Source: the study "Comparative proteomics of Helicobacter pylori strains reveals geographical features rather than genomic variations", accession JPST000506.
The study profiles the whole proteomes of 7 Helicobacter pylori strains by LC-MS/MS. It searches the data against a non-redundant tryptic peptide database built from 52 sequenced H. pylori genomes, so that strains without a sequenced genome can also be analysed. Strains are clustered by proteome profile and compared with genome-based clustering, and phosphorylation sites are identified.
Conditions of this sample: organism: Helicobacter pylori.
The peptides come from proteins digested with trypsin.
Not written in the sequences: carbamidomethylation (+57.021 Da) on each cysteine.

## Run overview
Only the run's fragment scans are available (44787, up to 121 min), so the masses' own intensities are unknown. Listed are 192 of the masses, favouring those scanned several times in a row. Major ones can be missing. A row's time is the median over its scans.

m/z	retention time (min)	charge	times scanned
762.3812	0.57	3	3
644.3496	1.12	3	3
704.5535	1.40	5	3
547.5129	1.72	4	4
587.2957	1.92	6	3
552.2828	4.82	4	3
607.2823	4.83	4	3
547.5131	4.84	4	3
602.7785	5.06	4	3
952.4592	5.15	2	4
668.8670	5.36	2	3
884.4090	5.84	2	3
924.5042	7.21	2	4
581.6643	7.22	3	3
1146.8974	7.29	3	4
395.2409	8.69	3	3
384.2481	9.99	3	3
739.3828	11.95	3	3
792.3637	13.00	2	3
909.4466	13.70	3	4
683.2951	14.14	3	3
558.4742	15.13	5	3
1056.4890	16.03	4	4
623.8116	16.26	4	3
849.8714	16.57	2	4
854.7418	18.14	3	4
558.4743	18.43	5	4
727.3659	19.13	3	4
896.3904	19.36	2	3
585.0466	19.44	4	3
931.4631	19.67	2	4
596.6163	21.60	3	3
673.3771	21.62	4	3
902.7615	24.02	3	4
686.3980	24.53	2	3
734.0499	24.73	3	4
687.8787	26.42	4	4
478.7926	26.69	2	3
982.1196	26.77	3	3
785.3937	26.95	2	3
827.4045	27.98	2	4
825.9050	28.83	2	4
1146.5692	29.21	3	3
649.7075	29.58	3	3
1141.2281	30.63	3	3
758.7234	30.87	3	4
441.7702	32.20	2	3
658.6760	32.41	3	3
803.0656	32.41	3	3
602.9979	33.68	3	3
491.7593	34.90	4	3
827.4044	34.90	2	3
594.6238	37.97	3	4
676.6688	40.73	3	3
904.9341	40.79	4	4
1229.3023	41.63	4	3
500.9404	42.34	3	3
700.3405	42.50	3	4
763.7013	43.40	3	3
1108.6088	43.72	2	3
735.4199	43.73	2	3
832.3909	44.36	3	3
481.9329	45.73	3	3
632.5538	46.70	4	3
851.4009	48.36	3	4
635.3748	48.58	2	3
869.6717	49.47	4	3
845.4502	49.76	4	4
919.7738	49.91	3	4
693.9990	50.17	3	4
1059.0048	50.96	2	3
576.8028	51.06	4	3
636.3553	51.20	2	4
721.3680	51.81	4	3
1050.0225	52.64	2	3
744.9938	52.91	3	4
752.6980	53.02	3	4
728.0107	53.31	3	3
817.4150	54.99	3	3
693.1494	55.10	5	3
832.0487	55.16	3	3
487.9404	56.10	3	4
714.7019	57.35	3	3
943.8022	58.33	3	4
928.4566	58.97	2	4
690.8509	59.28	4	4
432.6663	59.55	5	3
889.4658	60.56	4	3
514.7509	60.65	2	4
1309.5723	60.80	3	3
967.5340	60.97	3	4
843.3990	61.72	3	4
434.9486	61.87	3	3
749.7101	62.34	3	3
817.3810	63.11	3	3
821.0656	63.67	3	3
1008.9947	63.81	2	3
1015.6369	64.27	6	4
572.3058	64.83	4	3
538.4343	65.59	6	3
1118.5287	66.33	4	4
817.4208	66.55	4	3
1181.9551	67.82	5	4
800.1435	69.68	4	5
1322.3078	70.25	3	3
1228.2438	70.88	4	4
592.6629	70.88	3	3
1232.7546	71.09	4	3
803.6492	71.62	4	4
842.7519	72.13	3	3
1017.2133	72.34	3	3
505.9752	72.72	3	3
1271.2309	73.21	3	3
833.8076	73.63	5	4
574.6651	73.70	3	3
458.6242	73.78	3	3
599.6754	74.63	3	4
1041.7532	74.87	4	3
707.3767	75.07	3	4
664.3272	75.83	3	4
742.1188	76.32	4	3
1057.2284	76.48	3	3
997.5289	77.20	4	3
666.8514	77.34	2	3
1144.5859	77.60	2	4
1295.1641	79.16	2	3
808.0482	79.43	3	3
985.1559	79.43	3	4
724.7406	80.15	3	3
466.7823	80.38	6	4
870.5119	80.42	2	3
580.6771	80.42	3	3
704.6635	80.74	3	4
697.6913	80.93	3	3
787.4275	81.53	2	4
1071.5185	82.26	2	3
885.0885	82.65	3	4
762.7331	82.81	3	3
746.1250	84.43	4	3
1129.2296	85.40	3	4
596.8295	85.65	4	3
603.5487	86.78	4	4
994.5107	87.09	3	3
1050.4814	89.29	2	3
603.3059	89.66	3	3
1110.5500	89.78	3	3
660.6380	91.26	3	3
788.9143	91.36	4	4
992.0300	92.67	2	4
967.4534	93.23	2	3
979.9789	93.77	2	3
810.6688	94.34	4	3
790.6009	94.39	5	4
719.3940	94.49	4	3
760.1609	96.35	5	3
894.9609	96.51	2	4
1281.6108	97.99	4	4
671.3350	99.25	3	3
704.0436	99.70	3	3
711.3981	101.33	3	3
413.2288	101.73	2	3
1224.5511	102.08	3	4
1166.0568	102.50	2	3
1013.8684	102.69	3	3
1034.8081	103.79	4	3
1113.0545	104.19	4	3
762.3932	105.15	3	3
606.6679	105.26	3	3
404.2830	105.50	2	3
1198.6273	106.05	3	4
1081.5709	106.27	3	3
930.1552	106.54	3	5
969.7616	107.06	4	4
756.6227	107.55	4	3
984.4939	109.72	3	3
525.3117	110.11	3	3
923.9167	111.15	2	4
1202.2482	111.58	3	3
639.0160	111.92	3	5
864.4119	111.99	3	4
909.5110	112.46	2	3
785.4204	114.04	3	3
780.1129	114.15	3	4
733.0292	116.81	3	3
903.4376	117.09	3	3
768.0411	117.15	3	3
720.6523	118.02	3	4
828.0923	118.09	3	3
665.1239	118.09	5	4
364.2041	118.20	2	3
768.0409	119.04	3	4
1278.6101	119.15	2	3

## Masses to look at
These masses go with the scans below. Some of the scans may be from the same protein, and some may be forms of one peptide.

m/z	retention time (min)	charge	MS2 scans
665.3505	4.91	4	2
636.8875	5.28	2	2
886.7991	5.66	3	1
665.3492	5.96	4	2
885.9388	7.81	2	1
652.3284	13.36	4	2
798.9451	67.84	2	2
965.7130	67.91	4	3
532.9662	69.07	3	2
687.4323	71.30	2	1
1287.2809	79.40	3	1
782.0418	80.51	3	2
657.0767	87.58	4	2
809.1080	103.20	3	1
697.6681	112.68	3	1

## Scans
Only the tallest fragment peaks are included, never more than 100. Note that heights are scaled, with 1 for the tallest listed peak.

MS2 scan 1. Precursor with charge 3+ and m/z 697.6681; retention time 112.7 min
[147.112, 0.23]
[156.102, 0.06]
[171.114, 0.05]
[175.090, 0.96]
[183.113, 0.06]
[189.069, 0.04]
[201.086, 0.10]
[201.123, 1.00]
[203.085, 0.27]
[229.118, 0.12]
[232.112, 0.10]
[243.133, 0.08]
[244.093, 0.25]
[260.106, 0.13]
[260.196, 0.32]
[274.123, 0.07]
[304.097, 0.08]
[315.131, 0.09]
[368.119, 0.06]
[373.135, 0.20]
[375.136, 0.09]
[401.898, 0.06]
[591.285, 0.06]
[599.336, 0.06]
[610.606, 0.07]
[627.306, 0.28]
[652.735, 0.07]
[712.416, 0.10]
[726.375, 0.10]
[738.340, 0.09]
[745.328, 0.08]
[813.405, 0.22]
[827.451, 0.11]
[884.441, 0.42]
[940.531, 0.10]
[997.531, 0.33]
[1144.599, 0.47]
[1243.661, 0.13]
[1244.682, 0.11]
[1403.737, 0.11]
Likeliest peptide: AMGDAELCVFLASVHDDLK (confidence 99%)
Identified fragments: y1 = 147.11, a2 = 175.09, int. MG = 189.07, int. AE = 201.09, int. DL-CO = 201.12, b2 = 203.09, int. DL = 229.12, a3 = 232.11, int. EL = 243.13, int. GDA = 244.09, b3 = 260.11, y2 = 260.20, int. LC = 274.12, int. MGD = 304.10, int. HDD = 368.12, int. GDAE = 373.14, b4 = 375.14, y5 = 627.31, y6 = 726.38, y7 = 813.41, y8 = 884.44, y9 = 997.53, y10 = 1144.60, y11 = 1243.66, y11 M+1 = 1244.68

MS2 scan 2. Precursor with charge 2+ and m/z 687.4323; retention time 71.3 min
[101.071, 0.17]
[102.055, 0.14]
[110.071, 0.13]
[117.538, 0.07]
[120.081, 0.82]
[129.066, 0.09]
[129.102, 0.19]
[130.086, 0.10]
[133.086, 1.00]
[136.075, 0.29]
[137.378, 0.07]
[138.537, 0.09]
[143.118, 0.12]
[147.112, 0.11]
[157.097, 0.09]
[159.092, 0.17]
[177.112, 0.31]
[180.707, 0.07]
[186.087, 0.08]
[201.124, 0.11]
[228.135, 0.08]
Likeliest peptide: unassigned

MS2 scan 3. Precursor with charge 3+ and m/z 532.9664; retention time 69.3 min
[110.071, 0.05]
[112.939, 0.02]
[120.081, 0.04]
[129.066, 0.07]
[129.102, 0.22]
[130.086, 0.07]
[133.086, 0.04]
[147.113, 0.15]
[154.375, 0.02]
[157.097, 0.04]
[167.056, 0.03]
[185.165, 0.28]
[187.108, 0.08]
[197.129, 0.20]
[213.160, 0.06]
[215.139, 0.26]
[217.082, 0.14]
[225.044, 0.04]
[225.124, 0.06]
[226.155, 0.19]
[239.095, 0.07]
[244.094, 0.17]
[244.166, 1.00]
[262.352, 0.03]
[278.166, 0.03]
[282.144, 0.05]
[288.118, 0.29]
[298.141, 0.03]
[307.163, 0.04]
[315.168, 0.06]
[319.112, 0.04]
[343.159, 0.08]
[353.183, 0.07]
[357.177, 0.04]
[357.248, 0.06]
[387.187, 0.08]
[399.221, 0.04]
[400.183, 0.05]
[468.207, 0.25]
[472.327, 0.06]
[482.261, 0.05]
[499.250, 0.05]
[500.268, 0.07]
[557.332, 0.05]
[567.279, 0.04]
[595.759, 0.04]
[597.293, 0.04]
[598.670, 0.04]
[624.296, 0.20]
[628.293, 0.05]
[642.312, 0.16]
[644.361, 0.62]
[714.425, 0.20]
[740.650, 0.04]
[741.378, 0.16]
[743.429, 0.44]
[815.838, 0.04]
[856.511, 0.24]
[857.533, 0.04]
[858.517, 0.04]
Likeliest peptide: EIGADVGVIVSEALPK (confidence 99%)
Identified fragments: int. GA = 129.07, y1-H2O = 129.10, y1-NH3 = 130.09, y1 = 147.11, int. VG = 157.10, int. VI-CO = 185.17, int. VS = 187.11, int. VI = 213.16, a2 = 215.14, int. SE = 217.08, b2-H2O = 225.12, y2-H2O = 226.16, int. GAD = 244.09, y2 = 244.17, b3-H2O = 282.14, int. SEA = 288.12, int. GADV = 343.16, b4-H2O = 353.18, int. IGAD = 357.18, y3 = 357.25, int. VSEA = 387.19, b5-H2O = 468.21, y5 = 557.33, b6-H2O = 567.28, b7-H2O = 624.30, b7 = 642.31, y6 = 644.36, b8 = 741.38, y7 = 743.43, y8 = 856.51

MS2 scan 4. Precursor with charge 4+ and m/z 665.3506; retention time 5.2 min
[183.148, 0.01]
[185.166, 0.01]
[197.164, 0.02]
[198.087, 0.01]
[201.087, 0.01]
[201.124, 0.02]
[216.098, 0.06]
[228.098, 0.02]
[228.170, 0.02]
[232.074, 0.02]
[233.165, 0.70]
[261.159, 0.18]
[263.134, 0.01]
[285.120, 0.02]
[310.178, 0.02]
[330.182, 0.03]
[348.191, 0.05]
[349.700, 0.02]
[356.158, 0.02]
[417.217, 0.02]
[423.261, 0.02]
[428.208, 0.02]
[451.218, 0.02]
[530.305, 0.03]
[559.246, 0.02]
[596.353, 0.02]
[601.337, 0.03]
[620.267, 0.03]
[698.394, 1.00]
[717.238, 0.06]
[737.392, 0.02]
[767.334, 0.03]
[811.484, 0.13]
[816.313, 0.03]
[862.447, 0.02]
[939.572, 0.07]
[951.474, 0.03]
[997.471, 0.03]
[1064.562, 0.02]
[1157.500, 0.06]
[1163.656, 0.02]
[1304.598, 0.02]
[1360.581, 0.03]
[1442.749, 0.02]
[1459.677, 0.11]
Likeliest peptide: FLSASQSIQHGMEFGVKIPAINQR (confidence 90%)
Identified fragments: int. SQ-H2O = 198.09, int. LS = 201.12, int. SQ = 216.10, int. VK = 228.17, a2 = 233.17, b2 = 261.16, b3-H2O = 330.18, b3 = 348.19, y6++ = 349.70, y3 = 417.22, y4 = 530.31, y5 = 601.34, y6 = 698.39, y7 = 811.48, y8 = 939.57

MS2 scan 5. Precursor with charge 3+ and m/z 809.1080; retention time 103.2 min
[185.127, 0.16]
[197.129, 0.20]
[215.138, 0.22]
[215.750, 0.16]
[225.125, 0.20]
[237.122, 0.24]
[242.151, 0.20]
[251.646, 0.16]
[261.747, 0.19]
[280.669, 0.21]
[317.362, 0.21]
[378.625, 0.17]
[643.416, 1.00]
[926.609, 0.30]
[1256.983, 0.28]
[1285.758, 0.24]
Likeliest peptide: LQEYQQYASQFLALVPLSAKK (confidence 60%)
Identified fragments: int. LA = 185.13, int. VP = 197.13, b2-NH3 = 225.13, b2 = 242.15, y6 = 643.42, y9 = 926.61

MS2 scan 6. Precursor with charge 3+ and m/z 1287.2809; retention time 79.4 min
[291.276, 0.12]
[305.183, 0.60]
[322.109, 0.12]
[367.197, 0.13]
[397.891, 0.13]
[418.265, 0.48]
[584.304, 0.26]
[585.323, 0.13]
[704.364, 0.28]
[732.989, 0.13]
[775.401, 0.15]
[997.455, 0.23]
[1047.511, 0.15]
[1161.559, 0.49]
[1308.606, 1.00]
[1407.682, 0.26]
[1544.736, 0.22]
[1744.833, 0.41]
Likeliest peptide: [Gln->pyro-Glu]-QASITMGPSGDSGAATAFLDAALAQHVFNSANAGNDLSAK (confidence 60%)
Identified fragments: y3 = 305.18, y4 = 418.27, y7 = 704.36, y8 = 775.40, y11 = 1047.51, y12 = 1161.56, y13 = 1308.61, y14 = 1407.68, y15 = 1544.74

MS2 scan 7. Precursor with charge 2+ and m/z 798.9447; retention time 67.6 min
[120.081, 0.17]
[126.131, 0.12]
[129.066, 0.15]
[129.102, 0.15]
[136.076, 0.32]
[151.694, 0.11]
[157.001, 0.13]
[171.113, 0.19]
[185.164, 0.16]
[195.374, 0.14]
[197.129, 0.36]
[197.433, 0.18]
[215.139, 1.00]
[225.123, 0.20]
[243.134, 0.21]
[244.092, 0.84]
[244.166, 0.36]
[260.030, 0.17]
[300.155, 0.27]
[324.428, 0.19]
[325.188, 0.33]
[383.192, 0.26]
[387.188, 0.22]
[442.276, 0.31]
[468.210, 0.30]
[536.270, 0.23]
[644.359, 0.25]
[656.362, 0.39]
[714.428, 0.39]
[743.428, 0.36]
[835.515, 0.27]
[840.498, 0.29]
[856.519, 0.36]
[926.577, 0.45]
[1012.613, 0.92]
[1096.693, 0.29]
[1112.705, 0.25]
Same neutral mass as scan 3, at another charge, but 2 min earlier. The peaks in common include scan 3's y2, y6, y7 and y8.
Likeliest peptide: EIGADVGVIVSEALPK (confidence 90%)
Identified fragments: y1-H2O = 129.10, a2 = 215.14, b2-H2O = 225.12, b2 = 243.13, int. GAD = 244.09, y2 = 244.17, b3 = 300.16, int. VSEA = 387.19, b5-H2O = 468.21, y6 = 644.36, y7 = 743.43, y8 = 856.52, y10 = 1012.61

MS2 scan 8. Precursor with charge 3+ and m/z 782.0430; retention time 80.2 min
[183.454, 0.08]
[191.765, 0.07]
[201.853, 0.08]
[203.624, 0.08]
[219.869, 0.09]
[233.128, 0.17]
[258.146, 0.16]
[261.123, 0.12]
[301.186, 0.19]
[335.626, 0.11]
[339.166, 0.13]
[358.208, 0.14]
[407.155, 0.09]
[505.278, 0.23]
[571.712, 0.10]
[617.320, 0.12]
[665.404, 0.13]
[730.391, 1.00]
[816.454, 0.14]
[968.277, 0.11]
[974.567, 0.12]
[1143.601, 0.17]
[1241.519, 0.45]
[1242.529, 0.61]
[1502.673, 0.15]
Likeliest peptide: [Gln->pyro-Glu]-QLGGMLNHYDEPYLPQFGPGK (confidence 90%)
Identified fragments: int. PY-CO = 233.13, int. PY = 261.12, y3 = 301.19, b4 = 339.17, y4 = 358.21, y5 = 505.28, y7 = 730.39, b11 = 1241.52, b11 M+1 = 1242.53

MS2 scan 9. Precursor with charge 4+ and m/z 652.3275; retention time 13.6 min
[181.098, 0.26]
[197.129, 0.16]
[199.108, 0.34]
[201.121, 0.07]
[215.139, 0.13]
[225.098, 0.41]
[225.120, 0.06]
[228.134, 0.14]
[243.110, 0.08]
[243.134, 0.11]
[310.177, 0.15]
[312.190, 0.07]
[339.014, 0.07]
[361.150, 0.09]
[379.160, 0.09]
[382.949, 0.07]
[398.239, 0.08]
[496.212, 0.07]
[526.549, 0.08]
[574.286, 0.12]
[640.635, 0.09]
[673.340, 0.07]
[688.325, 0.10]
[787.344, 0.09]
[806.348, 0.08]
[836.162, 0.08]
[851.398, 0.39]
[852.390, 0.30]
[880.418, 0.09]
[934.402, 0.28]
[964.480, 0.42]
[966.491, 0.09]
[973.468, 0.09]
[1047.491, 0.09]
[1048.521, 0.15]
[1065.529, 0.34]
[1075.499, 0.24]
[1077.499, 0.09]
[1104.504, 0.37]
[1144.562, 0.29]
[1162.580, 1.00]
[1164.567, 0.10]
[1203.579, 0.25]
Likeliest peptide: SHN[Deamidated]QHSIEIGVQIPTIYNTYYK (confidence 80%); or SHNQ[Deamidated]HSIEIGVQIPTIYNTYYK (confidence 15%)
Positional isomers that this scan does not fully resolve.
Identified fragments, taking the likeliest candidate: int. PT-H2O = 181.10, int. TI-H2O = 197.13, int. PT = 199.11, int. SI = 201.12, int. TI = 215.14, b2 = 225.10, int. IE-H2O = 225.12, int. VQ = 228.13, int. IE = 243.13, y2 = 310.18, int. IPT = 312.19, int. YNT-H2O = 361.15, int. YNT = 379.16, int. IGVQ = 398.24, y4 = 574.29, y5 = 688.33, b7-H2O = 787.34, y6 = 851.40, y6 M+1 = 852.39, b8 = 934.40, y7 = 964.48, b9 = 1047.49, y8 = 1065.53, b10 = 1104.50, y9-H2O = 1144.56, y9 = 1162.58, b11 = 1203.58

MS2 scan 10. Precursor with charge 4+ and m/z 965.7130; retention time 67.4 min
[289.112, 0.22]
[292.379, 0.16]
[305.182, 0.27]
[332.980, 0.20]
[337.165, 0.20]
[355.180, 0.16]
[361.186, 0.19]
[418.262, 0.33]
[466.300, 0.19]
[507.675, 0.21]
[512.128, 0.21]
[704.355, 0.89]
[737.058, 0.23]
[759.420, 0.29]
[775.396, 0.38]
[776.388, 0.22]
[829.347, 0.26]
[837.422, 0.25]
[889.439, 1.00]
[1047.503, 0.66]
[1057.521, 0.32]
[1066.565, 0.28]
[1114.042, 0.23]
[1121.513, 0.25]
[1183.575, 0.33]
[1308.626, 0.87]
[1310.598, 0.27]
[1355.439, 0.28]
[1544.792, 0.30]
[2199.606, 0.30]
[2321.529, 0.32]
Likeliest peptide: [Gln->pyro-Glu]-QASITMGPSGDSGAATAFLDAALAQHVFNSANAGNDLSAK (confidence 90%)
Identified fragments: y3 = 305.18, int. AQH = 337.17, int. VFN = 361.19, y4 = 418.26, y7 = 704.36, y8 = 775.40, y8 M+1 = 776.39, y9 = 889.44, y11 = 1047.50, y21++ = 1057.52, y22++ = 1114.04, y13 = 1308.63

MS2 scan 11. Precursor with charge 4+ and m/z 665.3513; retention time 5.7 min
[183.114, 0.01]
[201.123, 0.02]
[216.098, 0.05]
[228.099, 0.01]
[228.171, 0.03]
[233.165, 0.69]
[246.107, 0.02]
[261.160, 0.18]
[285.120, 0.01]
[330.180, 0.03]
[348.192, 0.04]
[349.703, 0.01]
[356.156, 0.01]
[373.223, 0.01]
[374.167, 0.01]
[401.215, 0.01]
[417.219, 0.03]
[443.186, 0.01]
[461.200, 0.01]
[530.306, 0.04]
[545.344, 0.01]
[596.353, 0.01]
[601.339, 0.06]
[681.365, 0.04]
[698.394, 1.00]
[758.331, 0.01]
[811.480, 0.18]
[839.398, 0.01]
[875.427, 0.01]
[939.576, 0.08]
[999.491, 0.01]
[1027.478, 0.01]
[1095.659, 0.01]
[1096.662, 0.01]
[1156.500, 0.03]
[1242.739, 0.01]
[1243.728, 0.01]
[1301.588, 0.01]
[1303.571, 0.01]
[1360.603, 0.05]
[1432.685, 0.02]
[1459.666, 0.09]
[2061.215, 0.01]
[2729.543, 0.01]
The same precursor as scan 4. Recurring here: scan 4's b3, y3, y4, y5, y6, y6++, y7 and y8.
Likeliest peptide: FLSASQSIQHGMEFGVKIPAINQR (confidence 90%)
Identified fragments: int. LS-H2O = 183.11, int. LS = 201.12, int. SQ = 216.10, int. SAS-H2O = 228.10, int. VK = 228.17, a2 = 233.17, int. SAS = 246.11, b2 = 261.16, b3-H2O = 330.18, b3 = 348.19, y6++ = 349.70, int. SASQ = 374.17, b4-H2O = 401.22, y3 = 417.22, y4 = 530.31, y5 = 601.34, y6-NH3 = 681.37, y6 = 698.39, y7 = 811.48, y8 = 939.58, y10 = 1095.66, y10 M+1 = 1096.66, y11 = 1242.74, y11 M+1 = 1243.73

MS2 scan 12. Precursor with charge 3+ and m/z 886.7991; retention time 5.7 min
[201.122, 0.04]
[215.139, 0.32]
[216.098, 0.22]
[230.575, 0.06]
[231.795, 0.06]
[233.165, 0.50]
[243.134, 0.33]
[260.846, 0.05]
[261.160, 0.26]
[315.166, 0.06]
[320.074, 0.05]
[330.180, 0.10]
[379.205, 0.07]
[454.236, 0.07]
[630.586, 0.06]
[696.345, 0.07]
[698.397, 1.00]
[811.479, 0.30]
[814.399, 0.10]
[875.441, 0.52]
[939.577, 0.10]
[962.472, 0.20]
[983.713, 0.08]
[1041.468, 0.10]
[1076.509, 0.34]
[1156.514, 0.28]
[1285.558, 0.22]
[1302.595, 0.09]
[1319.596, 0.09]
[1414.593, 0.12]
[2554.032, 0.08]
Same neutral mass as scan 11, at another charge and at about the same time. The peaks in common include that scan's b2, y6, y7 and y8.
Likeliest peptide: FLSASQSIQHGMEFGVKIPAINQR (confidence 60%)
Identified fragments: int. SQ = 216.10, a2 = 233.17, b2 = 261.16, b3-H2O = 330.18, y6 = 698.40, y7 = 811.48, y8 = 939.58
Probable co-eluting peptide: LSDDVQGVLVSQVDENSPAEQAGFR (3+), giving b2 = 201.12, y3 = 379.21, b8 = 814.40, y8 = 875.44, y9 = 962.47, y10 = 1076.51

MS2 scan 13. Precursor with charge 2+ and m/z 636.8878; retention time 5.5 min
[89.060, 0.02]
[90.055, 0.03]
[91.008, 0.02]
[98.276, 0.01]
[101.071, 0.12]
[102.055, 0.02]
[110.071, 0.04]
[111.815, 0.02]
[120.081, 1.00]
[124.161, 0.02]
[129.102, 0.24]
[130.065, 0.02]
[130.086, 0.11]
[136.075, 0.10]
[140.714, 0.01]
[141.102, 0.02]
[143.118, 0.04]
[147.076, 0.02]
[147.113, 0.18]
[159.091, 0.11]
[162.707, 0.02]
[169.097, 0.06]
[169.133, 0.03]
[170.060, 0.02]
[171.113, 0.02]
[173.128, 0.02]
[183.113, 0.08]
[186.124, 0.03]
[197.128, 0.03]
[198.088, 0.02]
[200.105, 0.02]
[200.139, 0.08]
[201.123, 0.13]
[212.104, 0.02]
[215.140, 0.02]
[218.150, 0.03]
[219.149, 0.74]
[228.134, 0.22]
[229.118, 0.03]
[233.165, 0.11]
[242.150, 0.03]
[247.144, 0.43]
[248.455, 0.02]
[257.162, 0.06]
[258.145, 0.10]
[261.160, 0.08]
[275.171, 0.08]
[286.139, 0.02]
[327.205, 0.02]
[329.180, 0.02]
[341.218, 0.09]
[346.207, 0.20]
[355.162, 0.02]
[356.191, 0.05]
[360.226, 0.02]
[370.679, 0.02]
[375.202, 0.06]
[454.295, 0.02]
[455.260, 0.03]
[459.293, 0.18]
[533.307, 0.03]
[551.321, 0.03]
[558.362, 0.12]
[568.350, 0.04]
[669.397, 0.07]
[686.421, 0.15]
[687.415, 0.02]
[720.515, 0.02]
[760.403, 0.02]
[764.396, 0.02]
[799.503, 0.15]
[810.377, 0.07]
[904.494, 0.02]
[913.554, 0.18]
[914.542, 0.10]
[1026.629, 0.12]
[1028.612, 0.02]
Likeliest peptide: VFLNLQVIAQK (confidence 99%)
Identified fragments: immonium Q = 101.07, immonium F = 120.08, y1-H2O = 129.10, y1-NH3 = 130.09, y1 = 147.11, int. AQ = 200.11, int. LN-CO = 200.14, a2 = 219.15, int. LN = 228.13, int. FL-CO = 233.17, int. LQ = 242.15, b2 = 247.14, y2-H2O = 257.16, y2-NH3 = 258.15, int. FL = 261.16, y2 = 275.17, y3-NH3 = 329.18, int. LNL = 341.22, y3 = 346.21, int. NLQ = 356.19, b3 = 360.23, int. FLN = 375.20, int. LQVI = 454.30, int. NLQV = 455.26, y4 = 459.29, y5 = 558.36, y6-NH3 = 669.40, y6 = 686.42, y6 M+1 = 687.42, y7 = 799.50, y8 = 913.55, y8 M+1 = 914.54, y9 = 1026.63

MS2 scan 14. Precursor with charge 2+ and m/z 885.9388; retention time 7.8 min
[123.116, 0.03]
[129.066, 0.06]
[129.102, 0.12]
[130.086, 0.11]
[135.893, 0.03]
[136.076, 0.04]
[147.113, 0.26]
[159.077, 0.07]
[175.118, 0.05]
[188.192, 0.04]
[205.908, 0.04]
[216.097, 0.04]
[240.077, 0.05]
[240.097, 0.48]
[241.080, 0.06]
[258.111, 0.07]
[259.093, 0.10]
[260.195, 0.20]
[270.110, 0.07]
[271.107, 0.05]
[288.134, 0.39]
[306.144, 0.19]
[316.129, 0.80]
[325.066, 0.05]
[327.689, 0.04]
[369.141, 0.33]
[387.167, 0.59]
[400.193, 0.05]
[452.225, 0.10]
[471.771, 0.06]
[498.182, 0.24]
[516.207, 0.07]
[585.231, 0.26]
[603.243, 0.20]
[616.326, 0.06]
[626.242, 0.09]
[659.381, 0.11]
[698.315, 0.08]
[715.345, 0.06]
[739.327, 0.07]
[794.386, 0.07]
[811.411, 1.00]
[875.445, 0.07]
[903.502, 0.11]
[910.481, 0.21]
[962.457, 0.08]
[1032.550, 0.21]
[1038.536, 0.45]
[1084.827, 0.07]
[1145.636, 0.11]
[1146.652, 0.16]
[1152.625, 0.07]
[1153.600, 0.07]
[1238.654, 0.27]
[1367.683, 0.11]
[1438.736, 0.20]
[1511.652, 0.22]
Likeliest peptide: [Gln->pyro-Glu]-QQEEQLEMLRNELK (confidence 99%)
Identified fragments: y1-H2O = 129.10, y1-NH3 = 130.09, y1 = 147.11, b2 = 240.10, y2 = 260.20, b3 = 369.14, int. RNE = 400.19, b4 = 498.18, b5 = 626.24, y5 = 659.38, b6 = 739.33, y7 = 903.50, y8 = 1032.55, y9 = 1145.64

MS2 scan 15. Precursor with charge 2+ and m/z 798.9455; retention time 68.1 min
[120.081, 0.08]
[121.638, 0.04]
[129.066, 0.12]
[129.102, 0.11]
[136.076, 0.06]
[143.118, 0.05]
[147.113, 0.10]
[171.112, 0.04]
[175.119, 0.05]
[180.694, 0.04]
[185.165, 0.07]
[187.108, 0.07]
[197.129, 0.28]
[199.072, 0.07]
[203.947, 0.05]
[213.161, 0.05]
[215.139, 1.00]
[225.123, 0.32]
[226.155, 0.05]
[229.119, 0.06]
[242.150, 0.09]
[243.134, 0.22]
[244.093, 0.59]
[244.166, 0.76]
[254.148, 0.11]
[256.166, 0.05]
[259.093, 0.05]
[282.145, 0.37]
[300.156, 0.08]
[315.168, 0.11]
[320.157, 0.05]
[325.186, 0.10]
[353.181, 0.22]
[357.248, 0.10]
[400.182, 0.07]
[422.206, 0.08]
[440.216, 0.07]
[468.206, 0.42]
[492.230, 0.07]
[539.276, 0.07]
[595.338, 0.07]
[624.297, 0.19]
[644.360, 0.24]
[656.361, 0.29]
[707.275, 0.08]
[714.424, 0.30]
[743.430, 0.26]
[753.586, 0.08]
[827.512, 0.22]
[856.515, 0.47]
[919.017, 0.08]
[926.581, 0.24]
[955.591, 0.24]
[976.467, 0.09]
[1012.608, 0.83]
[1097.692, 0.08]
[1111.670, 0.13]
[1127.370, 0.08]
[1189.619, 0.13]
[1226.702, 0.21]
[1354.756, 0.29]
The same neutral mass as scan 3, in a different charge state. Recurring here: that scan's y1, y2, y3, y6, y7 and y8.
Likeliest peptide: EIGADVGVIVSEALPK (confidence 99%)
Identified fragments: int. GA = 129.07, y1-H2O = 129.10, int. IG-CO = 143.12, y1 = 147.11, int. IG = 171.11, int. VI-CO = 185.17, int. VS = 187.11, int. VI = 213.16, a2 = 215.14, b2-H2O = 225.12, y2-H2O = 226.16, int. IGA = 242.15, b2 = 243.13, int. GAD = 244.09, y2 = 244.17, int. VGV = 256.17, b3-H2O = 282.15, b3 = 300.16, b4-H2O = 353.18, y3 = 357.25, b5-H2O = 468.21, b7-H2O = 624.30, y6 = 644.36, y7 = 743.43, y8 = 856.52, y9 = 955.59, y10 = 1012.61, y11 = 1111.67, y12 = 1226.70, y14 = 1354.76

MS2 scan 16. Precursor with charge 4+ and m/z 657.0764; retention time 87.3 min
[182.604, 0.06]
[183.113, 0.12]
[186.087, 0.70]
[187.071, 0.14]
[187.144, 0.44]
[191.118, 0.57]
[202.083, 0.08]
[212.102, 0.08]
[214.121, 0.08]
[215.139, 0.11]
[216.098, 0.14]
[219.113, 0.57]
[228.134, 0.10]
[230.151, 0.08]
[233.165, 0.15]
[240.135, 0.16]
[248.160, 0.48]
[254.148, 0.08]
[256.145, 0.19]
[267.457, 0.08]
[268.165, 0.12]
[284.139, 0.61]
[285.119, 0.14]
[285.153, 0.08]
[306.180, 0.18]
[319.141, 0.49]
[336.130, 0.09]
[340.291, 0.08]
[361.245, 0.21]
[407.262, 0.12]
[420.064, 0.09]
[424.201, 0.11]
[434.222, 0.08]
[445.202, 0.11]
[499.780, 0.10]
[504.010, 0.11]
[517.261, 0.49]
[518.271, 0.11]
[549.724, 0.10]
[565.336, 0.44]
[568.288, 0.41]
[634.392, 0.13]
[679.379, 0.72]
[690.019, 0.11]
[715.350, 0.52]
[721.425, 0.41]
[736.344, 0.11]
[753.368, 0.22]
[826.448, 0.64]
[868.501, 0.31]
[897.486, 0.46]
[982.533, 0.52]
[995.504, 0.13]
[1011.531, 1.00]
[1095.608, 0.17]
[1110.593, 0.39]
Likeliest peptide: ANPWLGNFAAGNSSQVNAFNGFITK (confidence 90%)
Identified fragments: b2 = 186.09, y2-H2O = 230.15, y2 = 248.16, int. LGN = 285.15, int. GNF = 319.14, y3 = 361.25, y5 = 565.34, int. PWLGN = 568.29, y6 = 679.38, int. PWLGNF = 715.35, b7-NH3 = 736.34, b7 = 753.37, y7 = 826.45, y8 = 897.49, y9 = 1011.53, y10 = 1110.59

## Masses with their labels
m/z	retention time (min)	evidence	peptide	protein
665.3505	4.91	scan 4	FLSASQSIQHGMEFGVKIPAINQR	hopG
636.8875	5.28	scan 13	VFLNLQVIAQK	era
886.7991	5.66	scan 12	FLSASQSIQHGMEFGVKIPAINQR (uncertain)	hopG, if the peptide is right
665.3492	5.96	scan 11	FLSASQSIQHGMEFGVKIPAINQR	hopG
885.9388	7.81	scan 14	[Gln->pyro-Glu]-QQEEQLEMLRNELK	DUF2130 domain-containing protein (A0AAE7TRG5)
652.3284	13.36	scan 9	SHN[Deamidated]QHSIEIGVQIPTIYNTYYK (site uncertain)	alpB
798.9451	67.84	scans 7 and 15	EIGADVGVIVSEALPK	DUF2130 domain-containing protein (A0AAE7TRG5)
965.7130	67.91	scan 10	[Gln->pyro-Glu]-QASITMGPSGDSGAATAFLDAALAQHVFNSANAGNDLSAK	a variant or close relative of alpB
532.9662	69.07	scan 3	EIGADVGVIVSEALPK	DUF2130 domain-containing protein (A0AAE7TRG5)
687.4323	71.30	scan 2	unassigned	-
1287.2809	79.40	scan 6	[Gln->pyro-Glu]-QASITMGPSGDSGAATAFLDAALAQHVFNSANAGNDLSAK (uncertain)	a variant or close relative of alpB, if the peptide is right
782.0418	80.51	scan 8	[Gln->pyro-Glu]-QLGGMLNHYDEPYLPQFGPGK	hopG
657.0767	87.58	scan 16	ANPWLGNFAAGNSSQVNAFNGFITK	alpB
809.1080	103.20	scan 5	LQEYQQYASQFLALVPLSAKK (uncertain)	era, if the peptide is right
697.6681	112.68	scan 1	AMGDAELCVFLASVHDDLK	era

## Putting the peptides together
- Scans 1 and 13: 2 peptides of GTPase Era (era, A0A7K1P1T8). These scans cover residues 87-105 and 271-281 of its 302 residues. Scan 5 may belong here too.
- Scans 3, 7, 14 and 15: 2 peptides of DUF2130 domain-containing protein (HG562_05560, A0AAE7TRG5). These scans cover residues 185-198 and 284-299 of its 433 residues.
- Scans 4, 8 and 11: 2 peptides of Hop family outer membrane protein HopG (hopG, A0A7K1NYY5). These scans cover residues 273-293 and 424-447 of its 472 residues. Scan 12 may belong here too.
- Scans 9, 10 and 16: 3 peptides of Adhesin (alpB, A0PAR1) or of its close relatives. Scan 6 may belong here too.